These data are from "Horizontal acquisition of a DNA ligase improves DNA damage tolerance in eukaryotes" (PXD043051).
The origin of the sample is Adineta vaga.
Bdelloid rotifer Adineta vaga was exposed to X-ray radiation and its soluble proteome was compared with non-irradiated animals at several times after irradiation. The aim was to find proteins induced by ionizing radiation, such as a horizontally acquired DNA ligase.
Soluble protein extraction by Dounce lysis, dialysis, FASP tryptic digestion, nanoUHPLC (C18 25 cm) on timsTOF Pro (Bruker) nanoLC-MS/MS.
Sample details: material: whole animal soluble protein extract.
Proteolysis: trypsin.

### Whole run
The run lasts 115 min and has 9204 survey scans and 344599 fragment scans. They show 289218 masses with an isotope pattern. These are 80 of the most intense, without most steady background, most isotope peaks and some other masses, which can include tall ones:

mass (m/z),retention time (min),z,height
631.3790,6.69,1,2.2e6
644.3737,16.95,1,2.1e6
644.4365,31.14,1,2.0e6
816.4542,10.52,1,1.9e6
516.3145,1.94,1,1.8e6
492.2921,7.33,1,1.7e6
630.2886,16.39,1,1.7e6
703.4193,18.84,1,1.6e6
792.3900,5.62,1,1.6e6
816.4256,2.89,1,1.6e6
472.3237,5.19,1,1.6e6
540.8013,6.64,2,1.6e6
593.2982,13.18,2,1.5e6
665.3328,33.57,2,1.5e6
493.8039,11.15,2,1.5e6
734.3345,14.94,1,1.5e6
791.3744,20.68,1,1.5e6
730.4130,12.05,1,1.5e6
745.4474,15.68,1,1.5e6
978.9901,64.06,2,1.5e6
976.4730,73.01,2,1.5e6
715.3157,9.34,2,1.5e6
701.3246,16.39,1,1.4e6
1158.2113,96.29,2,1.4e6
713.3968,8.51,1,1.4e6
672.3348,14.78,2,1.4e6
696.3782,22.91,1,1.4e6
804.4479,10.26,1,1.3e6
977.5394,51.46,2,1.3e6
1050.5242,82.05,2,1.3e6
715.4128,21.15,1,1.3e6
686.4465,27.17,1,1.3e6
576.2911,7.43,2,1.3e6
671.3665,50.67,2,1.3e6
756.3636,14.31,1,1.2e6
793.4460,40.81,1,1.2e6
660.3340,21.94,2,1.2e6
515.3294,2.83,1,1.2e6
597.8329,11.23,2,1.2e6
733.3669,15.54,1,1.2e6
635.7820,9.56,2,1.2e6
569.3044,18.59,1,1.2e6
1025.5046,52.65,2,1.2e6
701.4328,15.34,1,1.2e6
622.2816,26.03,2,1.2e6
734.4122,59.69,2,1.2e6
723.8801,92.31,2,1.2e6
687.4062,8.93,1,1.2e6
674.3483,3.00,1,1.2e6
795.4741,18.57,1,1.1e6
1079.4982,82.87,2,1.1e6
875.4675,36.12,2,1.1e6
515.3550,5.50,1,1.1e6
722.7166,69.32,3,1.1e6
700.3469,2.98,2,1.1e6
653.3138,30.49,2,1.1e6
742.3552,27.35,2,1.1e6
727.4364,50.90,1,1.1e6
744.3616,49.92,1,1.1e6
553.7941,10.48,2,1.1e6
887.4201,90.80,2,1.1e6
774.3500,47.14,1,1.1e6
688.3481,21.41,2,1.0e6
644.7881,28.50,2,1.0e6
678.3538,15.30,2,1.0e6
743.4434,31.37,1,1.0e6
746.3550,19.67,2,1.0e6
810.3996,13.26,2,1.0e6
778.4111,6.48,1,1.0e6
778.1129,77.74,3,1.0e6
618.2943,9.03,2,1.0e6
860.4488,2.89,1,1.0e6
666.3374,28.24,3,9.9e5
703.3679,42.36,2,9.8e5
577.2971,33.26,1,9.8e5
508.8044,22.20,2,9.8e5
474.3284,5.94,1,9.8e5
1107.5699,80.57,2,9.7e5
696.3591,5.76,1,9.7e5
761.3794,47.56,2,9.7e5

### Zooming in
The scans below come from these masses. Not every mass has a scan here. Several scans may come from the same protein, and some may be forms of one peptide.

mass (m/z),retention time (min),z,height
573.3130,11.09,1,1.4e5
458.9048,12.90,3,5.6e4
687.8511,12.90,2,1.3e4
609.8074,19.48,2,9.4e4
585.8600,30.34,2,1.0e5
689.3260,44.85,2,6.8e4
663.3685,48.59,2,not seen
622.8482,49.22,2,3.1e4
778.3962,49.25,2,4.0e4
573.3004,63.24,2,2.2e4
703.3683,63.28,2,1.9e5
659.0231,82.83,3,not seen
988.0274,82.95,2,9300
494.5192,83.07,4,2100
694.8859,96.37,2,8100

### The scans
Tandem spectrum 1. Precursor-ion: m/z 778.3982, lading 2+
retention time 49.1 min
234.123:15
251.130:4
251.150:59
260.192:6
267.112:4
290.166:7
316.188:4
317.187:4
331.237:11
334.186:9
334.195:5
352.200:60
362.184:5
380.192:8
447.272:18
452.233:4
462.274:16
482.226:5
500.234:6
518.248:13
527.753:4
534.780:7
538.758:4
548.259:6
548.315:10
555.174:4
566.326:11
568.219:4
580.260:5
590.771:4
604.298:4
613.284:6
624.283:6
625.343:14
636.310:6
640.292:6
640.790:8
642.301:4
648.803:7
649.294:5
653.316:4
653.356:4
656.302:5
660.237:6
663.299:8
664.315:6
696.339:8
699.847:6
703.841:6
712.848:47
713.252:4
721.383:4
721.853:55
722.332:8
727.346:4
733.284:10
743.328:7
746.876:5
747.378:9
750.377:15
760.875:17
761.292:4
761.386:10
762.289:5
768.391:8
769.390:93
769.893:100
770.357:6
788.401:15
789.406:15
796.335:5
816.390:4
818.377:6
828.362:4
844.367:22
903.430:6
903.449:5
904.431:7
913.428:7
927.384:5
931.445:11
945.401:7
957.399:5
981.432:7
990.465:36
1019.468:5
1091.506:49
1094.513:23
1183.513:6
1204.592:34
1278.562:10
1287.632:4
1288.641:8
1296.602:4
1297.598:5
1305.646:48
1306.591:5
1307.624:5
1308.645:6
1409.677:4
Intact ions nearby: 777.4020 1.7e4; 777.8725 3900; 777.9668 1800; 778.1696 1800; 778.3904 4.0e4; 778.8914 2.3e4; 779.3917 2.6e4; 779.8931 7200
Fragment assignments: 260.192 is y2, 331.237 is y3, 462.274 is y4, 625.343 is y5, 788.401 is y6, 903.430 is y7, 990.465 is y8, 1091.506 is y9, 1204.592 is y10, 1305.646 is y11, 653.316 is y11 2+, 721.853 is y12 2+, 251.150 is b2, 352.200 is b3, 566.326 is b5, 653.356 is b6, 768.391 is b7, 931.445 is b8, 1094.513 is b9, 613.284 is b10 2+, 1296.602 is b11, 648.803 is b11 2+, 1409.677 is b12, 1287.632 is y11-H2O, 712.848 is y12-H2O 2+, 334.186 is b3-H2O, 447.272 is b4-H2O, 548.315 is b5-H2O, 750.377 is b7-H2O, 913.428 is b8-H2O, 538.758 is b9-H2O 2+, 1278.562 is b11-H2O, 696.339 is b12-H2O 2+, 769.390 is precursor-H2O 2+, 769.893 is precursor-NH3 2+, 316.188 is int(TLT), 789.406 is y6 isotope, 904.431 is y7 isotope, 1297.598 is b11 isotope
Peptide: LHTLTSDYYMALK
Conf.: very strong, 99%
Protein: Eukaryotic translation initiation factor 3 subunit L (EDS130_LOCUS2582, A0A813PKG2, Adineta ricciae)

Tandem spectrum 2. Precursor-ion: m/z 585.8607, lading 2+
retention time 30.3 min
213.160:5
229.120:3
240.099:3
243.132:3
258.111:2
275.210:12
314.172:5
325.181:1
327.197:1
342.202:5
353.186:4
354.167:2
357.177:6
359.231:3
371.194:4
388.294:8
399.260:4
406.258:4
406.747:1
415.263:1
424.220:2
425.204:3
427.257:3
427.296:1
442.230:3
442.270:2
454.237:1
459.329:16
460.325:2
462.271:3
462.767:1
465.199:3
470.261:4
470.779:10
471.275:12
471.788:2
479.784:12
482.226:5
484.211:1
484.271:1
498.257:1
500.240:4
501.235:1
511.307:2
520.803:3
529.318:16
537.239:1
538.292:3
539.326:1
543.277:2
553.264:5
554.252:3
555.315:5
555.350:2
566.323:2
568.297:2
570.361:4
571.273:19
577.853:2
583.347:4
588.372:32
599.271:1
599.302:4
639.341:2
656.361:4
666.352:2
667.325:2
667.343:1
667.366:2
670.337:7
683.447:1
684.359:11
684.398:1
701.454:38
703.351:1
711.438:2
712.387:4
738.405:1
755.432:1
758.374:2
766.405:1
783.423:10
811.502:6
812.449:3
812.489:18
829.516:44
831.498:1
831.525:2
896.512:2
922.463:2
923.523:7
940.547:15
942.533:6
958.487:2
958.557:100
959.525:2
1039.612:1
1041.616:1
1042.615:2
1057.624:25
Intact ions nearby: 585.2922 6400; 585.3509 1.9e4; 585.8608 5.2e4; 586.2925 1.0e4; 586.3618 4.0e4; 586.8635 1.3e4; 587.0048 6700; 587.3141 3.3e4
Fragment assignments: none made
Peptide: unassigned

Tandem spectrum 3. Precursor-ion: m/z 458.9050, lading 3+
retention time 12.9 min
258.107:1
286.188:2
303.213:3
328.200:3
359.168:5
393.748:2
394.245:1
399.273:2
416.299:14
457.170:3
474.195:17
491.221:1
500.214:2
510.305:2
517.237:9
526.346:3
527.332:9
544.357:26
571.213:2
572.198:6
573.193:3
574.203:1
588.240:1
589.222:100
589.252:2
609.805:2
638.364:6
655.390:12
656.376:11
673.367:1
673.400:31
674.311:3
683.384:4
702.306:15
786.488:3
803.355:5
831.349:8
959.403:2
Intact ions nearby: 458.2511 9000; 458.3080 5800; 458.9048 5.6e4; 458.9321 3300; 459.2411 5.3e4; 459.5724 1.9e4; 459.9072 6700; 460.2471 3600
Fragment assignments: 303.213 is y2, 416.299 is y3, 544.357 is y4, 673.400 is y5, 786.488 is y6, 393.748 is y6 2+, 609.805 is y10 2+, 359.168 is b3, 474.195 is b4, 589.222 is b5, 702.306 is b6, 831.349 is b7, 959.403 is b8, 286.188 is y2-NH3, 399.273 is y3-NH3, 526.346 is y4-H2O, 527.332 is y4-NH3, 655.390 is y5-H2O, 656.376 is y5-NH3, 328.200 is y5-H2O 2+, 457.170 is b4-NH3, 571.213 is b5-H2O, 572.198 is b5-NH3, 674.311 is a6, 803.355 is a7, 258.107 is int(EQ)
Peptide: RSDDDIEQLKR
Conf.: very strong, 99%
Protein: Eukaryotic translation initiation factor 3 subunit L (EDS130_LOCUS2582, A0A813PKG2, Adineta ricciae)

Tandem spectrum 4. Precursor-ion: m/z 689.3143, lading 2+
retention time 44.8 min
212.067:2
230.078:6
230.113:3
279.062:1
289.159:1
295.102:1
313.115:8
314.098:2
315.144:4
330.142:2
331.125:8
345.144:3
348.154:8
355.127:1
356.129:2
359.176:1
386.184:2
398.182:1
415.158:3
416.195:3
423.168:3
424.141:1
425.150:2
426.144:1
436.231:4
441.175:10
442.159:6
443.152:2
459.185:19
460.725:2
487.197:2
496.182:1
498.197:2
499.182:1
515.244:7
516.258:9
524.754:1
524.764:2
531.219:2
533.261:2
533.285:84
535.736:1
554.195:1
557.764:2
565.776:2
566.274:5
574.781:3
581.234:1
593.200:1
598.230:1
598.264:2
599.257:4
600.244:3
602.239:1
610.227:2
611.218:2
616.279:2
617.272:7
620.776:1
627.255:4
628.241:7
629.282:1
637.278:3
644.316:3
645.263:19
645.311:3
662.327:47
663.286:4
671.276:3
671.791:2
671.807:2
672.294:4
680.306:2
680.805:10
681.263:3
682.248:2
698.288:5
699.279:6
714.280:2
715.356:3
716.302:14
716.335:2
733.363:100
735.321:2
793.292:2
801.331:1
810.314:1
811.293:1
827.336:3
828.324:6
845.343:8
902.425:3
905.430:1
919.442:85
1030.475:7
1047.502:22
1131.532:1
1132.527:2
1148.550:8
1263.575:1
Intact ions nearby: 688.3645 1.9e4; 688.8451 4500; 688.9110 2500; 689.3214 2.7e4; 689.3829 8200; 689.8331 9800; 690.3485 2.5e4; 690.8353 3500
Fragment assignments: none made
Peptide: unknown

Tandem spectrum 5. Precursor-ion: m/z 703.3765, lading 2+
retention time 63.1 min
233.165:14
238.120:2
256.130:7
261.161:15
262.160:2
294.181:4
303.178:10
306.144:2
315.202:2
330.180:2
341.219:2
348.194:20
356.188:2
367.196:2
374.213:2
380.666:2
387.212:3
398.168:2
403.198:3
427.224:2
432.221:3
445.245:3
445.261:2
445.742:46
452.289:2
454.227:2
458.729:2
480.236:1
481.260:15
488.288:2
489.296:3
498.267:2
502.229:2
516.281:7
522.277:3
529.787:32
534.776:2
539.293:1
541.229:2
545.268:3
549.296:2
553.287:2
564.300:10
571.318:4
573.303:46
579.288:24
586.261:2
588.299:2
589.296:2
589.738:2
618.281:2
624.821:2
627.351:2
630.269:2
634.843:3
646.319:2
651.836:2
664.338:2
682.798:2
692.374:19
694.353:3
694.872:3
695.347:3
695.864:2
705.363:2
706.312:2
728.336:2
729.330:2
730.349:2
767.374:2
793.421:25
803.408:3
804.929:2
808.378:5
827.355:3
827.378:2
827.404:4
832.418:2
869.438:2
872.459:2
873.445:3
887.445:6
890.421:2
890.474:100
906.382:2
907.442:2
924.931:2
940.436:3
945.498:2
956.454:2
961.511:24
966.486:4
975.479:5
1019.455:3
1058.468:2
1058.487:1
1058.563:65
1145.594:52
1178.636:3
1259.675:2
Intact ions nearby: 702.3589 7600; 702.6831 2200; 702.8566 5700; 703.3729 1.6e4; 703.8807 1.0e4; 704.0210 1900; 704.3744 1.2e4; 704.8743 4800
Fragment assignments: 303.178 is y2, 432.221 is y3, 579.288 is y4, 692.374 is y5, 793.421 is y6, 890.474 is y7, 445.742 is y7 2+, 961.511 is y8, 481.260 is y8 2+, 1058.563 is y9, 529.787 is y9 2+, 1145.594 is y10, 573.303 is y10 2+, 261.161 is b2, 348.194 is b3, 445.245 is b4, 516.281 is b5, 872.459 is y7-H2O, 873.445 is y7-NH3, 564.300 is y10-H2O 2+, 330.180 is b3-H2O, 498.267 is b5-H2O, 233.165 is a2, 488.288 is a5, 694.872 is precursor-NH3 2+, 238.120 is int(SPA-H2O), 256.130 is int(SPA), 367.196 is int(PAPT), 627.351 is int(PAPTIF)
Peptide: FISPAPTIFEQR
Conf.: very strong, 99%
Protein: Eukaryotic translation initiation factor 3 subunit L (EDS130_LOCUS2582, A0A813PKG2, Adineta ricciae)

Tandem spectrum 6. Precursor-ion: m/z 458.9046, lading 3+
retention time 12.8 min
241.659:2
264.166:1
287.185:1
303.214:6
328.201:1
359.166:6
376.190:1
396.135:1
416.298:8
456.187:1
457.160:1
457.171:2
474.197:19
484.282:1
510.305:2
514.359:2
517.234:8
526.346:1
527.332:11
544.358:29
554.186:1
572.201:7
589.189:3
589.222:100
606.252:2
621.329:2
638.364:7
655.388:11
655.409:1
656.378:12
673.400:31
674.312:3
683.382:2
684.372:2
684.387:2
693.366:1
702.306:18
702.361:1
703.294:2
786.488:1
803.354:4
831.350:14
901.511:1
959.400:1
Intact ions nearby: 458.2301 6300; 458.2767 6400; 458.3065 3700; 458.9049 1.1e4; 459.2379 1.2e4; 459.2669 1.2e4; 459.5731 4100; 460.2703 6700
Same precursor as scan 3 and at about the same time. Recurring here: scan 3's b6, b7, b8, y2, y3, y4, y5 and y6.
Fragment assignments: 303.214 is y2, 416.298 is y3, 544.358 is y4, 673.400 is y5, 786.488 is y6, 901.511 is y7, 359.166 is b3, 474.197 is b4, 589.222 is b5, 702.306 is b6, 831.350 is b7, 959.400 is b8, 526.346 is y4-H2O, 527.332 is y4-NH3, 264.166 is y4-NH3 2+, 655.388 is y5-H2O, 656.378 is y5-NH3, 328.201 is y5-H2O 2+, 456.187 is b4-H2O, 457.171 is b4-NH3, 572.201 is b5-NH3, 674.312 is a6, 803.354 is a7
Peptide: RSDDDIEQLKR
Conf.: very strong, 99%
Protein: Eukaryotic translation initiation factor 3 subunit L (EDS130_LOCUS2582, A0A813PKG2, Adineta ricciae)

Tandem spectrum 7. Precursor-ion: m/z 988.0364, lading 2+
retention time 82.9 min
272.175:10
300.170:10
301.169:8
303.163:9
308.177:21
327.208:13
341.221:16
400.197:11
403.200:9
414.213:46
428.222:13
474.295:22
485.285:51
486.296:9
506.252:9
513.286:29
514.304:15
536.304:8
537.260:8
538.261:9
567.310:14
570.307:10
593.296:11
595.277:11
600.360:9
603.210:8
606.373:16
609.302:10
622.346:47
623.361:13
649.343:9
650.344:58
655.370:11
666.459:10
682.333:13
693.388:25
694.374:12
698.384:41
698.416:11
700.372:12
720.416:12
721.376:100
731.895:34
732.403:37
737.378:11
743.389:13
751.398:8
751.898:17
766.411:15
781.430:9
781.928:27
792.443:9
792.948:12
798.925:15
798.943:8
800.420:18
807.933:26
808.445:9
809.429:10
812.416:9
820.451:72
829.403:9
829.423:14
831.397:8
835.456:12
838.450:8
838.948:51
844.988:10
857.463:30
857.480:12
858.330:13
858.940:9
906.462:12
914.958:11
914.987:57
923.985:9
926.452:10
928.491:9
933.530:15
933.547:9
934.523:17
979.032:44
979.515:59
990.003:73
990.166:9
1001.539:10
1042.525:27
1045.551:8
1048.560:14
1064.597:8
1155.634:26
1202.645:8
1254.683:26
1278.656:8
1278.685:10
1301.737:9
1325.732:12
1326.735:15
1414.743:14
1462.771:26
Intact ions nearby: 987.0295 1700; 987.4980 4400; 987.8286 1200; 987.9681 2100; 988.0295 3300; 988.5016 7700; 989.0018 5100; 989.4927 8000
Fragment assignments: 474.295 is y4, 698.384 is y6, 829.423 is y7, 928.491 is y8, 1042.525 is y9, 1155.634 is y10, 1254.683 is y11, 1325.732 is y12, 1462.771 is y13, 731.895 is y13 2+, 781.430 is y14 2+, 838.450 is y15 2+, 300.170 is b2, 414.213 is b3, 513.286 is b4, 650.344 is b5, 721.376 is b6, 820.451 is b7, 933.530 is b8, 1414.743 is b12, 751.398 is b13 2+, 807.933 is b14 2+, 857.463 is b15 2+, 914.987 is b16 2+, 798.925 is b14-H2O 2+, 906.462 is b16-NH3 2+, 272.175 is a2, 485.285 is a4, 622.346 is a5, 693.388 is a6, 979.032 is precursor-H2O 2+, 979.515 is precursor-NH3 2+, 400.197 is int(WNV), 537.260 is int(WNVH), 732.403 is y13 2+ isotope, 1326.735 is y12 isotope
Peptide: IWNVHAVLNVMHSLVDK
Conf.: very strong, 99%
Protein: Eukaryotic translation initiation factor 3 subunit L (EDS130_LOCUS2582, A0A813PKG2, Adineta ricciae)

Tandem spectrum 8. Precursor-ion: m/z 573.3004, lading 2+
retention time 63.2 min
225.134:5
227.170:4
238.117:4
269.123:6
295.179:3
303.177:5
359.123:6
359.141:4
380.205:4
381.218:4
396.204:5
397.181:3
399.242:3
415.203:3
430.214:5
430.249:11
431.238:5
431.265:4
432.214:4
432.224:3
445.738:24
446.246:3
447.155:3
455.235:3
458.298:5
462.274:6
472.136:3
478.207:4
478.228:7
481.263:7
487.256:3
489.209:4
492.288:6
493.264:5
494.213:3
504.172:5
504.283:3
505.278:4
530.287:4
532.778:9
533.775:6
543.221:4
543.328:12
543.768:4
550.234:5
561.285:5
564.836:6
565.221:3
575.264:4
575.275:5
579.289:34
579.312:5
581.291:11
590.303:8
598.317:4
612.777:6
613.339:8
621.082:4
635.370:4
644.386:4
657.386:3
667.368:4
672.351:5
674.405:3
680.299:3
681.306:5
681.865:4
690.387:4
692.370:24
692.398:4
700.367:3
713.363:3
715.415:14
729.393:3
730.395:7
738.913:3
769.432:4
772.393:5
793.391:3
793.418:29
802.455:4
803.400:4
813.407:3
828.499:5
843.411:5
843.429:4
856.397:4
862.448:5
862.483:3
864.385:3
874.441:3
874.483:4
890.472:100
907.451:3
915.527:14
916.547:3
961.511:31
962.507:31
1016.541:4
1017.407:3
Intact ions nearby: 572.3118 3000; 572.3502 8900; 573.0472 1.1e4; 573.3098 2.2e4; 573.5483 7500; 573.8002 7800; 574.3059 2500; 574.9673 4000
Compared with scan 5, this peptide measures about 260.15 Da lighter. Recurring here: that scan's y3, y4, y5, y6, y7, y7 2+, y8 and y8 2+.
Fragment assignments: 303.177 is y2, 432.224 is y3, 579.289 is y4, 692.370 is y5, 793.418 is y6, 890.472 is y7, 445.738 is y7 2+, 961.511 is y8, 481.263 is y8 2+, 843.429 is b8, 561.285 is y4-H2O, 238.117 is b3-H2O, 962.507 is y8 isotope
Peptide: SPAPTIFEQR
Conf.: very strong, 99%
Protein: Eukaryotic translation initiation factor 3 subunit L (EDS130_LOCUS2582, A0A813PKG2, Adineta ricciae)

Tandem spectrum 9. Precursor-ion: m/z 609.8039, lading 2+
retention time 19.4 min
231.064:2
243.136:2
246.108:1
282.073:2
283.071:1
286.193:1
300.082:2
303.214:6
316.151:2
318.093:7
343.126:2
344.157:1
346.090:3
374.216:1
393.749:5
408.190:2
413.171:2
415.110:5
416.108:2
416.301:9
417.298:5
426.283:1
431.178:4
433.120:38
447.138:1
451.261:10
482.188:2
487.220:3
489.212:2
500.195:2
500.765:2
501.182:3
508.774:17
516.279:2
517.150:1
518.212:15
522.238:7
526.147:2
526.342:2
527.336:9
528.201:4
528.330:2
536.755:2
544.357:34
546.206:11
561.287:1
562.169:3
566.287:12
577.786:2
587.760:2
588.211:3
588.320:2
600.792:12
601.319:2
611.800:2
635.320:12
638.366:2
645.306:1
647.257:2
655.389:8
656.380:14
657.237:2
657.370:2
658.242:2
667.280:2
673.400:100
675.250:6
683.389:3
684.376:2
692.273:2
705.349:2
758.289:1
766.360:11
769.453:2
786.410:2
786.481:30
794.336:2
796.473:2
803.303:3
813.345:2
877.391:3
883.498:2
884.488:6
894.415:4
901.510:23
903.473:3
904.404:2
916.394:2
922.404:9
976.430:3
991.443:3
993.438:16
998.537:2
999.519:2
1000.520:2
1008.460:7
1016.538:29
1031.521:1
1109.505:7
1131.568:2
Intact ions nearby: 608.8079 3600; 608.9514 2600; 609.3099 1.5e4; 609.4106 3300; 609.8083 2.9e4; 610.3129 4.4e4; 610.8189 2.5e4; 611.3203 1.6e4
Compared with scan 6, the neutral mass is about 156.10 Da lighter. Shared peaks include that scan's y2, y3, y4, y5, y6 and y7. Moved by the same mass: scan 6's b4 to 318.093 (b3 here), b5 to 433.120 (b4 here), b6 to 546.206 (b5 here), b7 to 675.250 (b6 here), b8 to 803.303 (b7 here).
Fragment assignments: 303.214 is y2, 416.301 is y3, 544.357 is y4, 673.400 is y5, 786.481 is y6, 393.749 is y6 2+, 901.510 is y7, 451.261 is y7 2+, 1016.538 is y8, 508.774 is y8 2+, 1131.568 is y9, 566.287 is y9 2+, 318.093 is b3, 433.120 is b4, 546.206 is b5, 675.250 is b6, 803.303 is b7, 916.394 is b8, 527.336 is y4-NH3, 655.389 is y5-H2O, 656.380 is y5-NH3, 769.453 is y6-NH3, 883.498 is y7-H2O, 884.488 is y7-NH3, 998.537 is y8-H2O, 999.519 is y8-NH3, 300.082 is b3-H2O, 415.110 is b4-H2O, 528.201 is b5-H2O, 657.237 is b6-H2O, 518.212 is a5, 647.257 is a6, 600.792 is precursor-H2O 2+, 243.136 is int(IE), 346.090 is int(DDD)
Peptide: SDDDIEQLKR
Conf.: very strong, 99%
Protein: Eukaryotic translation initiation factor 3 subunit L (EDS130_LOCUS2582, A0A813PKG2, Adineta ricciae)

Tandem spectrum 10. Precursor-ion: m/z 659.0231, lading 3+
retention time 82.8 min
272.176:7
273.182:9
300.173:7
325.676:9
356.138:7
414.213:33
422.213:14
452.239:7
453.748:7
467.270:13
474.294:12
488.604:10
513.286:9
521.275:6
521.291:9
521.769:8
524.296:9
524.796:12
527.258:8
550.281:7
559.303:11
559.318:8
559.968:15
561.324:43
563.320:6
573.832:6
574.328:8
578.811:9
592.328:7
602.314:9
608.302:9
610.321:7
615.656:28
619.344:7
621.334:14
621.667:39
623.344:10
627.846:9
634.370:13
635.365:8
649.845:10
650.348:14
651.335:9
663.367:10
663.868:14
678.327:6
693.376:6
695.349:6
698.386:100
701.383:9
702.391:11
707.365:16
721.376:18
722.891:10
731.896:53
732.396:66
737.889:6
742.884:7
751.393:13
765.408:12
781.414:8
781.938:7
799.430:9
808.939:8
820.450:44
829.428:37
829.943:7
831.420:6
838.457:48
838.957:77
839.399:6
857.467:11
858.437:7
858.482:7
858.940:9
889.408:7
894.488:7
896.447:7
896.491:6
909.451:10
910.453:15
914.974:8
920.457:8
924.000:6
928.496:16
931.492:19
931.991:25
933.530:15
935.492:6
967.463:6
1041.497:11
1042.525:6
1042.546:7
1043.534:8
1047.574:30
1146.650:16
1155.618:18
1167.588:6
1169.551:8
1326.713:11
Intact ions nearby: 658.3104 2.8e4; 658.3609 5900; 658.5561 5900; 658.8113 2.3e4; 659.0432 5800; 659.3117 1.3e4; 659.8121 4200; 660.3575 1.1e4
Same neutral mass as scan 7, in a different charge state and at about the same time. The peaks in common include scan 7's y4, y6, y7, y8, y9, y10, y13 2+ and y15 2+.
Fragment assignments: 474.294 is y4, 561.324 is y5, 698.386 is y6, 829.428 is y7, 928.496 is y8, 1042.525 is y9, 521.769 is y9 2+, 1155.618 is y10, 627.846 is y11 2+, 663.367 is y12 2+, 731.896 is y13 2+, 521.291 is y14 3+, 838.457 is y15 2+, 559.303 is y15 3+, 931.492 is y16 2+, 621.334 is y16 3+, 300.173 is b2, 414.213 is b3, 513.286 is b4, 650.348 is b5, 325.676 is b5 2+, 721.376 is b6, 820.450 is b7, 933.530 is b8, 467.270 is b8 2+, 1047.574 is b9, 524.296 is b9 2+, 1146.650 is b10, 573.832 is b10 2+, 751.393 is b13 2+, 857.467 is b15 2+, 914.974 is b16 2+, 619.344 is y11-NH3 2+, 722.891 is y13-H2O 2+, 829.943 is y15-NH3 2+, 742.884 is b13-NH3 2+, 799.430 is b14-NH3 2+, 272.176 is a2, 356.138 is int(MHS), 422.213 is int(NVHA), 524.796 is b9 2+ isotope, 663.868 is y12 2+ isotope, 732.396 is y13 2+ isotope, 838.957 is y15 2+ isotope, 931.991 is y16 2+ isotope, 1043.534 is y9 isotope
Peptide: IWNVHAVLNVMHSLVDK
Conf.: very strong, 99%
Protein: Eukaryotic translation initiation factor 3 subunit L (EDS130_LOCUS2582, A0A813PKG2, Adineta ricciae)

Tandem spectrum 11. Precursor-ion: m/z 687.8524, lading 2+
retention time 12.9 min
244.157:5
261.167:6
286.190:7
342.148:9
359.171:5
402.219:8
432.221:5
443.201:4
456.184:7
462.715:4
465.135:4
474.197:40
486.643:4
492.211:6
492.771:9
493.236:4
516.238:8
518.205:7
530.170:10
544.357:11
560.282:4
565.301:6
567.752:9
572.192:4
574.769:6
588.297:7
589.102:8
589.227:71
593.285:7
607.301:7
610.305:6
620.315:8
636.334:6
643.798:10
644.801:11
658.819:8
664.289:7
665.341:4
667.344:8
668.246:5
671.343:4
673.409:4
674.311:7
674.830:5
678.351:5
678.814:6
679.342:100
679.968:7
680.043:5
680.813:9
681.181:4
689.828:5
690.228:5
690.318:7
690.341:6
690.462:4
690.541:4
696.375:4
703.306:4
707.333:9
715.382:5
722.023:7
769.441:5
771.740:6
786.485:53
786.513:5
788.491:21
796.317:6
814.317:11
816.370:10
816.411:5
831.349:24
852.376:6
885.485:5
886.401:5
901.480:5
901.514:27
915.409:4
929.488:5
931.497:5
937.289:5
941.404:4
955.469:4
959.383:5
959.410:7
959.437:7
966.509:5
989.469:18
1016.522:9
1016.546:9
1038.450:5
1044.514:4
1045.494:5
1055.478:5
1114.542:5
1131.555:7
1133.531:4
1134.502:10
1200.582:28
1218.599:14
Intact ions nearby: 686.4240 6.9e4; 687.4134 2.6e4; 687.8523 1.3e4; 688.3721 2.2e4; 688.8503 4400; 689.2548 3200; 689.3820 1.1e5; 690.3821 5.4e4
The same neutral mass as scan 6, in a different charge state and at about the same time. The peaks in common include scan 6's b4, b5, b7, b8, y4, y5, y6 and y7.
Fragment assignments: 544.357 is y4, 673.409 is y5, 786.485 is y6, 901.514 is y7, 1016.546 is y8, 1131.555 is y9, 1218.599 is y10, 359.171 is b3, 474.197 is b4, 589.227 is b5, 831.349 is b7, 959.410 is b8, 1200.582 is b10, 286.190 is y2-NH3, 1114.542 is y9-NH3, 342.148 is b3-NH3, 456.184 is b4-H2O, 572.192 is b5-NH3, 814.317 is b7-NH3, 941.404 is b8-H2O, 1055.478 is b9-NH3, 679.342 is precursor-NH3 2+
Peptide: RSDDDIEQLKR
Conf.: very strong, 99%
Protein: Eukaryotic translation initiation factor 3 subunit L (EDS130_LOCUS2582, A0A813PKG2, Adineta ricciae)

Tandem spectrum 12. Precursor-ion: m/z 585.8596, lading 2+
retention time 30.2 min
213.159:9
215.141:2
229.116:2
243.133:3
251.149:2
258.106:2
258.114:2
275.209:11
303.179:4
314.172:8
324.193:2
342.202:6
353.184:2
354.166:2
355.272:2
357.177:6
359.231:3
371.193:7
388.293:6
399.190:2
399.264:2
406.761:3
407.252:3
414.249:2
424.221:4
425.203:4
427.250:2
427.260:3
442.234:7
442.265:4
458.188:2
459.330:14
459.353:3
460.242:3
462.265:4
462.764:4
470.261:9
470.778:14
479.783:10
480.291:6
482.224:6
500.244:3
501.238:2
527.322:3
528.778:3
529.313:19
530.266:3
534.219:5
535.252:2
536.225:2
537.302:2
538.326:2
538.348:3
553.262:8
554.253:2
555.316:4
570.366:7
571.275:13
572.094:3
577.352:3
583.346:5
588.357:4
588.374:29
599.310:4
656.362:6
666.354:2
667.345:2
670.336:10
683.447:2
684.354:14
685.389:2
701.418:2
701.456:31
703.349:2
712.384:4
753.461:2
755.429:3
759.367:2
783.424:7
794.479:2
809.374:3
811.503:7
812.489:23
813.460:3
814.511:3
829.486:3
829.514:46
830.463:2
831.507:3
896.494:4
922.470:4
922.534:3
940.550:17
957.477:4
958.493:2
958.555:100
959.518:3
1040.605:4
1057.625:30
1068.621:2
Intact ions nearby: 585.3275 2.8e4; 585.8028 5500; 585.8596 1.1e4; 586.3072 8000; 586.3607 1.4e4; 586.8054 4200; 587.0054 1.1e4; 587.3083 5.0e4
Fragment assignments: none made
Peptide: unassigned

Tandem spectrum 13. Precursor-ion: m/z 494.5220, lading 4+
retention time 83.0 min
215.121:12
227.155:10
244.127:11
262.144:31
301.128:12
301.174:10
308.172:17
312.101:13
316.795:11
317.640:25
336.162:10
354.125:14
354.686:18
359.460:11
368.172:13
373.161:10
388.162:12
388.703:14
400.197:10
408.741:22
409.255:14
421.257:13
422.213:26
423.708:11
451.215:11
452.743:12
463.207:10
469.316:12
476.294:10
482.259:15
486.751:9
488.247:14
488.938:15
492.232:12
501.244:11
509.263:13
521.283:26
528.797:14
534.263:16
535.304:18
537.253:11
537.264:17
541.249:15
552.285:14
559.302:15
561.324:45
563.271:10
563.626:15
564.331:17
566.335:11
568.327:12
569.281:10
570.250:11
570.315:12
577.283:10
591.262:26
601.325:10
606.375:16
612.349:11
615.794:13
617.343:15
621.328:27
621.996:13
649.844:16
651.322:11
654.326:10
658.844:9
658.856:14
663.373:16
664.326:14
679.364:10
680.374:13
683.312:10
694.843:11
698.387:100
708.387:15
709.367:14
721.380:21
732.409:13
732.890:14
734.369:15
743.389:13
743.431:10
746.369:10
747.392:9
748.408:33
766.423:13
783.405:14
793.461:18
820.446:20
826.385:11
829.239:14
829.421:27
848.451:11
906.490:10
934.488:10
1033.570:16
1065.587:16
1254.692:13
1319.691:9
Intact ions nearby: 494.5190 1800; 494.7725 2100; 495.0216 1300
The same neutral mass as scan 7, at another charge and at about the same time. Recurring here: that scan's b6, b7, y6, y7 and y11.
Fragment assignments: 262.144 is y2, 561.324 is y5, 698.387 is y6, 829.421 is y7, 1254.692 is y11, 663.373 is y12 2+, 521.283 is y14 3+, 559.302 is y15 3+, 621.328 is y16 3+, 721.380 is b6, 820.446 is b7, 244.127 is y2-H2O, 680.374 is y6-H2O, 848.451 is b15-H2O 2+, 308.172 is int(VHA), 400.197 is int(WNV), 421.257 is int(HAVL), 422.213 is int(NVHA)
Peptide: IWNVHAVLNVMHSLVDK
Conf.: very strong, 99%
Protein: Eukaryotic translation initiation factor 3 subunit L (EDS130_LOCUS2582, A0A813PKG2, Adineta ricciae)

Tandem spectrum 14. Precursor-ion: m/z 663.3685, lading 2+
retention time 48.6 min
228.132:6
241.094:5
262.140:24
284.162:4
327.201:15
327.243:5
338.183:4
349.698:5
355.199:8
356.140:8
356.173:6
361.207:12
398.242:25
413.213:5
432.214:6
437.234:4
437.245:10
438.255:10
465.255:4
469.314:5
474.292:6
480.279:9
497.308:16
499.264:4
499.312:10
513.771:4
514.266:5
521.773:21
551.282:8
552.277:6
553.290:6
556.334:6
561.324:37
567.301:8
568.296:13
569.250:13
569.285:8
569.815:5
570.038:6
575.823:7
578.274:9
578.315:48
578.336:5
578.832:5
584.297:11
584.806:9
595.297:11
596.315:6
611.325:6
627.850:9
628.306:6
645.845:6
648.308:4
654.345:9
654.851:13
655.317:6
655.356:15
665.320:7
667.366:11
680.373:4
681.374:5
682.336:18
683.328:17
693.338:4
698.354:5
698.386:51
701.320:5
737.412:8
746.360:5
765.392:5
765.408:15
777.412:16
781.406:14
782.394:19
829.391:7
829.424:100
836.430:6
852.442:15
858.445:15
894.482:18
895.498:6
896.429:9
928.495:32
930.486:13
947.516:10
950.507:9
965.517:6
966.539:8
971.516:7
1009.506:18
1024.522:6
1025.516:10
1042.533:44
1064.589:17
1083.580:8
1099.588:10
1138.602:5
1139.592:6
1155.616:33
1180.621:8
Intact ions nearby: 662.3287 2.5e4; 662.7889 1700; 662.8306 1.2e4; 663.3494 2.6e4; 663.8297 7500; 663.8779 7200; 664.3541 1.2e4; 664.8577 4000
Relative to scan 10, the neutral mass is about 649.33 Da lighter. Shared peaks include scan 10's y5, y6, y7, y8, y9, y9 2+, y10 and y11 2+. Shifted by that mass: scan 10's b9 to 398.242 (b4 here).
Fragment assignments: 262.140 is y2, 361.207 is y3, 474.292 is y4, 561.324 is y5, 698.386 is y6, 349.698 is y6 2+, 829.424 is y7, 928.495 is y8, 1042.533 is y9, 521.773 is y9 2+, 1155.616 is y10, 578.315 is y10 2+, 627.850 is y11 2+, 398.242 is b4, 497.308 is b5, 765.408 is b7, 852.442 is b8, 965.517 is b9, 1064.589 is b10, 680.373 is y6-H2O, 1024.522 is y9-H2O, 1025.516 is y9-NH3, 1138.602 is y10-NH3, 480.279 is b5-NH3, 611.325 is b6-NH3, 947.516 is b9-H2O, 469.314 is a5, 737.412 is a7, 654.851 is precursor-NH3 2+, 228.132 is int(LN), 327.201 is int(VLN), 338.183 is int(HSL), 356.140 is int(MHS), 655.356 is precursor-NH3 2+ isotope
Peptide: AVLNVMHSLVDK
Conf.: very strong, 99%
Protein: Eukaryotic translation initiation factor 3 subunit L (EDS130_LOCUS2582, A0A813PKG2, Adineta ricciae)

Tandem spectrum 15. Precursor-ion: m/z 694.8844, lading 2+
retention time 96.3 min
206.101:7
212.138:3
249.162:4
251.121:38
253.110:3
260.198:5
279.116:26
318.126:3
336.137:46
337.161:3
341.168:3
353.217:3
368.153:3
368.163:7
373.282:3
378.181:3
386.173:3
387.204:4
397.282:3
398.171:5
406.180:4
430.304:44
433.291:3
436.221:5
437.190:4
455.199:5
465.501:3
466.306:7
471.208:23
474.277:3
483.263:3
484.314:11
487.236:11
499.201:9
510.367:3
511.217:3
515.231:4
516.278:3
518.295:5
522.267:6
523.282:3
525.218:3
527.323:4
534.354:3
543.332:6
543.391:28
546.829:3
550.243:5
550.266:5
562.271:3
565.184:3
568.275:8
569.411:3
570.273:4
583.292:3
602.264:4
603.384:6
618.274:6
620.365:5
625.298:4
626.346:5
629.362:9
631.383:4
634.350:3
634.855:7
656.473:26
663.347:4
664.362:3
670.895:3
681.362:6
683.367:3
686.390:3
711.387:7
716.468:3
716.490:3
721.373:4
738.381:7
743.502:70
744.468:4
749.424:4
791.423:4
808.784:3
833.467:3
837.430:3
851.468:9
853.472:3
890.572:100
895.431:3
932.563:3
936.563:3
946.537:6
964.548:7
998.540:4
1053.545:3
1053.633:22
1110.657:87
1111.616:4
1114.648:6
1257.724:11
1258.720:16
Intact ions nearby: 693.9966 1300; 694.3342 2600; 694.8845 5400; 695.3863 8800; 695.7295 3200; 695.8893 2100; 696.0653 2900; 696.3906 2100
Fragment assignments: 260.198 is y2, 373.282 is y3, 430.304 is y4, 543.391 is y5, 656.473 is y6, 743.502 is y7, 890.572 is y8, 1053.633 is y9, 527.323 is y9 2+, 1110.657 is y10, 1257.724 is y11, 629.362 is y11 2+, 279.116 is b2, 336.137 is b3, 499.201 is b4, 546.829 is y10-H2O 2+, 620.365 is y11-H2O 2+, 318.126 is b3-H2O, 251.121 is a2, 471.208 is a4, 368.163 is int(FGY), 397.282 is int(LIGL), 398.171 is int(YFS), 515.231 is int(FGYF), 1258.720 is y11 isotope
Peptide: MFGYFSLIGLLK
Conf.: very strong, 99%
Protein: Eukaryotic translation initiation factor 3 subunit L (EDS130_LOCUS2582, A0A813PKG2, Adineta ricciae)

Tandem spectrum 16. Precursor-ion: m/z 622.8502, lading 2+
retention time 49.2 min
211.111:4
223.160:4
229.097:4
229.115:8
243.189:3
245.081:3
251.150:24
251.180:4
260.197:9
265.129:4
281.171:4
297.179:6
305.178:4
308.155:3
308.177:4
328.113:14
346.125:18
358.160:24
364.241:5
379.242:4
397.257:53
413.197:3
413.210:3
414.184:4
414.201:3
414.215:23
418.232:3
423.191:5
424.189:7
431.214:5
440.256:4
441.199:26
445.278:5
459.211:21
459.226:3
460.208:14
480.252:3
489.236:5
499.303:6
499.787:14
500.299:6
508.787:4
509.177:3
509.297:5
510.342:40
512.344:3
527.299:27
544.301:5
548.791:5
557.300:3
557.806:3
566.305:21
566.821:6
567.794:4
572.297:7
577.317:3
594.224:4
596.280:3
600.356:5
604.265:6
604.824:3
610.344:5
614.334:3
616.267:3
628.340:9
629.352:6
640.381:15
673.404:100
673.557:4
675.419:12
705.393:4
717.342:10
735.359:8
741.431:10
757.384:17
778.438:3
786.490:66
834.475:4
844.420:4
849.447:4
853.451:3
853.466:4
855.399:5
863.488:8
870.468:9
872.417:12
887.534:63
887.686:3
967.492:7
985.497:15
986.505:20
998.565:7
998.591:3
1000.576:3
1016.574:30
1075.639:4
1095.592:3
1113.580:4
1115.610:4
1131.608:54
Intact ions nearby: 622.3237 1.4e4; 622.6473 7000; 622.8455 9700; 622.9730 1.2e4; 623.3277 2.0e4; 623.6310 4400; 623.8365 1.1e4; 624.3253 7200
Fragment assignments: 260.197 is y2, 397.257 is y3, 510.342 is y4, 673.404 is y5, 786.490 is y6, 887.534 is y7, 1016.574 is y8, 508.787 is y8 2+, 1131.608 is y9, 566.305 is y9 2+, 229.115 is b2, 358.160 is b3, 459.211 is b4, 572.297 is b5, 735.359 is b6, 985.497 is b8, 998.565 is y8-H2O, 499.787 is y8-H2O 2+, 1113.580 is y9-H2O, 557.300 is y9-H2O 2+, 211.111 is b2-H2O, 441.199 is b4-H2O, 717.342 is b6-H2O, 967.492 is b8-H2O, 431.214 is a4, 544.301 is a5, 614.334 is precursor-NH3 2+, 251.150 is int(LH), 328.113 is int(DET-H2O), 346.125 is int(DET), 414.215 is int(YLH), 527.299 is int(IYLH), 557.806 is y9-H2O 2+ isotope
Peptide: IDETIYLHLK
Conf.: very strong, 99%
Protein: Eukaryotic translation initiation factor 3 subunit L (EDS130_LOCUS2582, A0A813PKG2, Adineta ricciae)

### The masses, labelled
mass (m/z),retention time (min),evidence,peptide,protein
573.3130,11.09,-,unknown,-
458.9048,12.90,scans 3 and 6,RSDDDIEQLKR,Eukaryotic translation initiation factor 3 subunit L (A0A813PKG2)
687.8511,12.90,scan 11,RSDDDIEQLKR,Eukaryotic translation initiation factor 3 subunit L (A0A813PKG2)
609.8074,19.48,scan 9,SDDDIEQLKR,Eukaryotic translation initiation factor 3 subunit L (A0A813PKG2)
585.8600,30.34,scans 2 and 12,unknown,-
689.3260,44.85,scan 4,unknown,-
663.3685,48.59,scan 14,AVLNVMHSLVDK,Eukaryotic translation initiation factor 3 subunit L (A0A813PKG2)
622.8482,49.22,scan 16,IDETIYLHLK,Eukaryotic translation initiation factor 3 subunit L (A0A813PKG2)
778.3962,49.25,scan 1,LHTLTSDYYMALK,Eukaryotic translation initiation factor 3 subunit L (A0A813PKG2)
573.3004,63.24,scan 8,SPAPTIFEQR,Eukaryotic translation initiation factor 3 subunit L (A0A813PKG2)
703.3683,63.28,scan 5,FISPAPTIFEQR,Eukaryotic translation initiation factor 3 subunit L (A0A813PKG2)
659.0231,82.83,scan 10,IWNVHAVLNVMHSLVDK,Eukaryotic translation initiation factor 3 subunit L (A0A813PKG2)
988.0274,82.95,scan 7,IWNVHAVLNVMHSLVDK,Eukaryotic translation initiation factor 3 subunit L (A0A813PKG2)
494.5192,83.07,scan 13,IWNVHAVLNVMHSLVDK,Eukaryotic translation initiation factor 3 subunit L (A0A813PKG2)
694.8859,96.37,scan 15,MFGYFSLIGLLK,Eukaryotic translation initiation factor 3 subunit L (A0A813PKG2)

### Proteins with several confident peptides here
- Scans 1, 3, 5, 6, 7, 8, 9, 10, 11, 13, 14, 15 and 16: 9 peptides of Eukaryotic translation initiation factor 3 subunit L (EDS130_LOCUS2582, A0A813PKG2, Adineta ricciae). These scans cover residues 175-185, 189-205, 236-260, 352-361 and 394-405 of its 548 residues.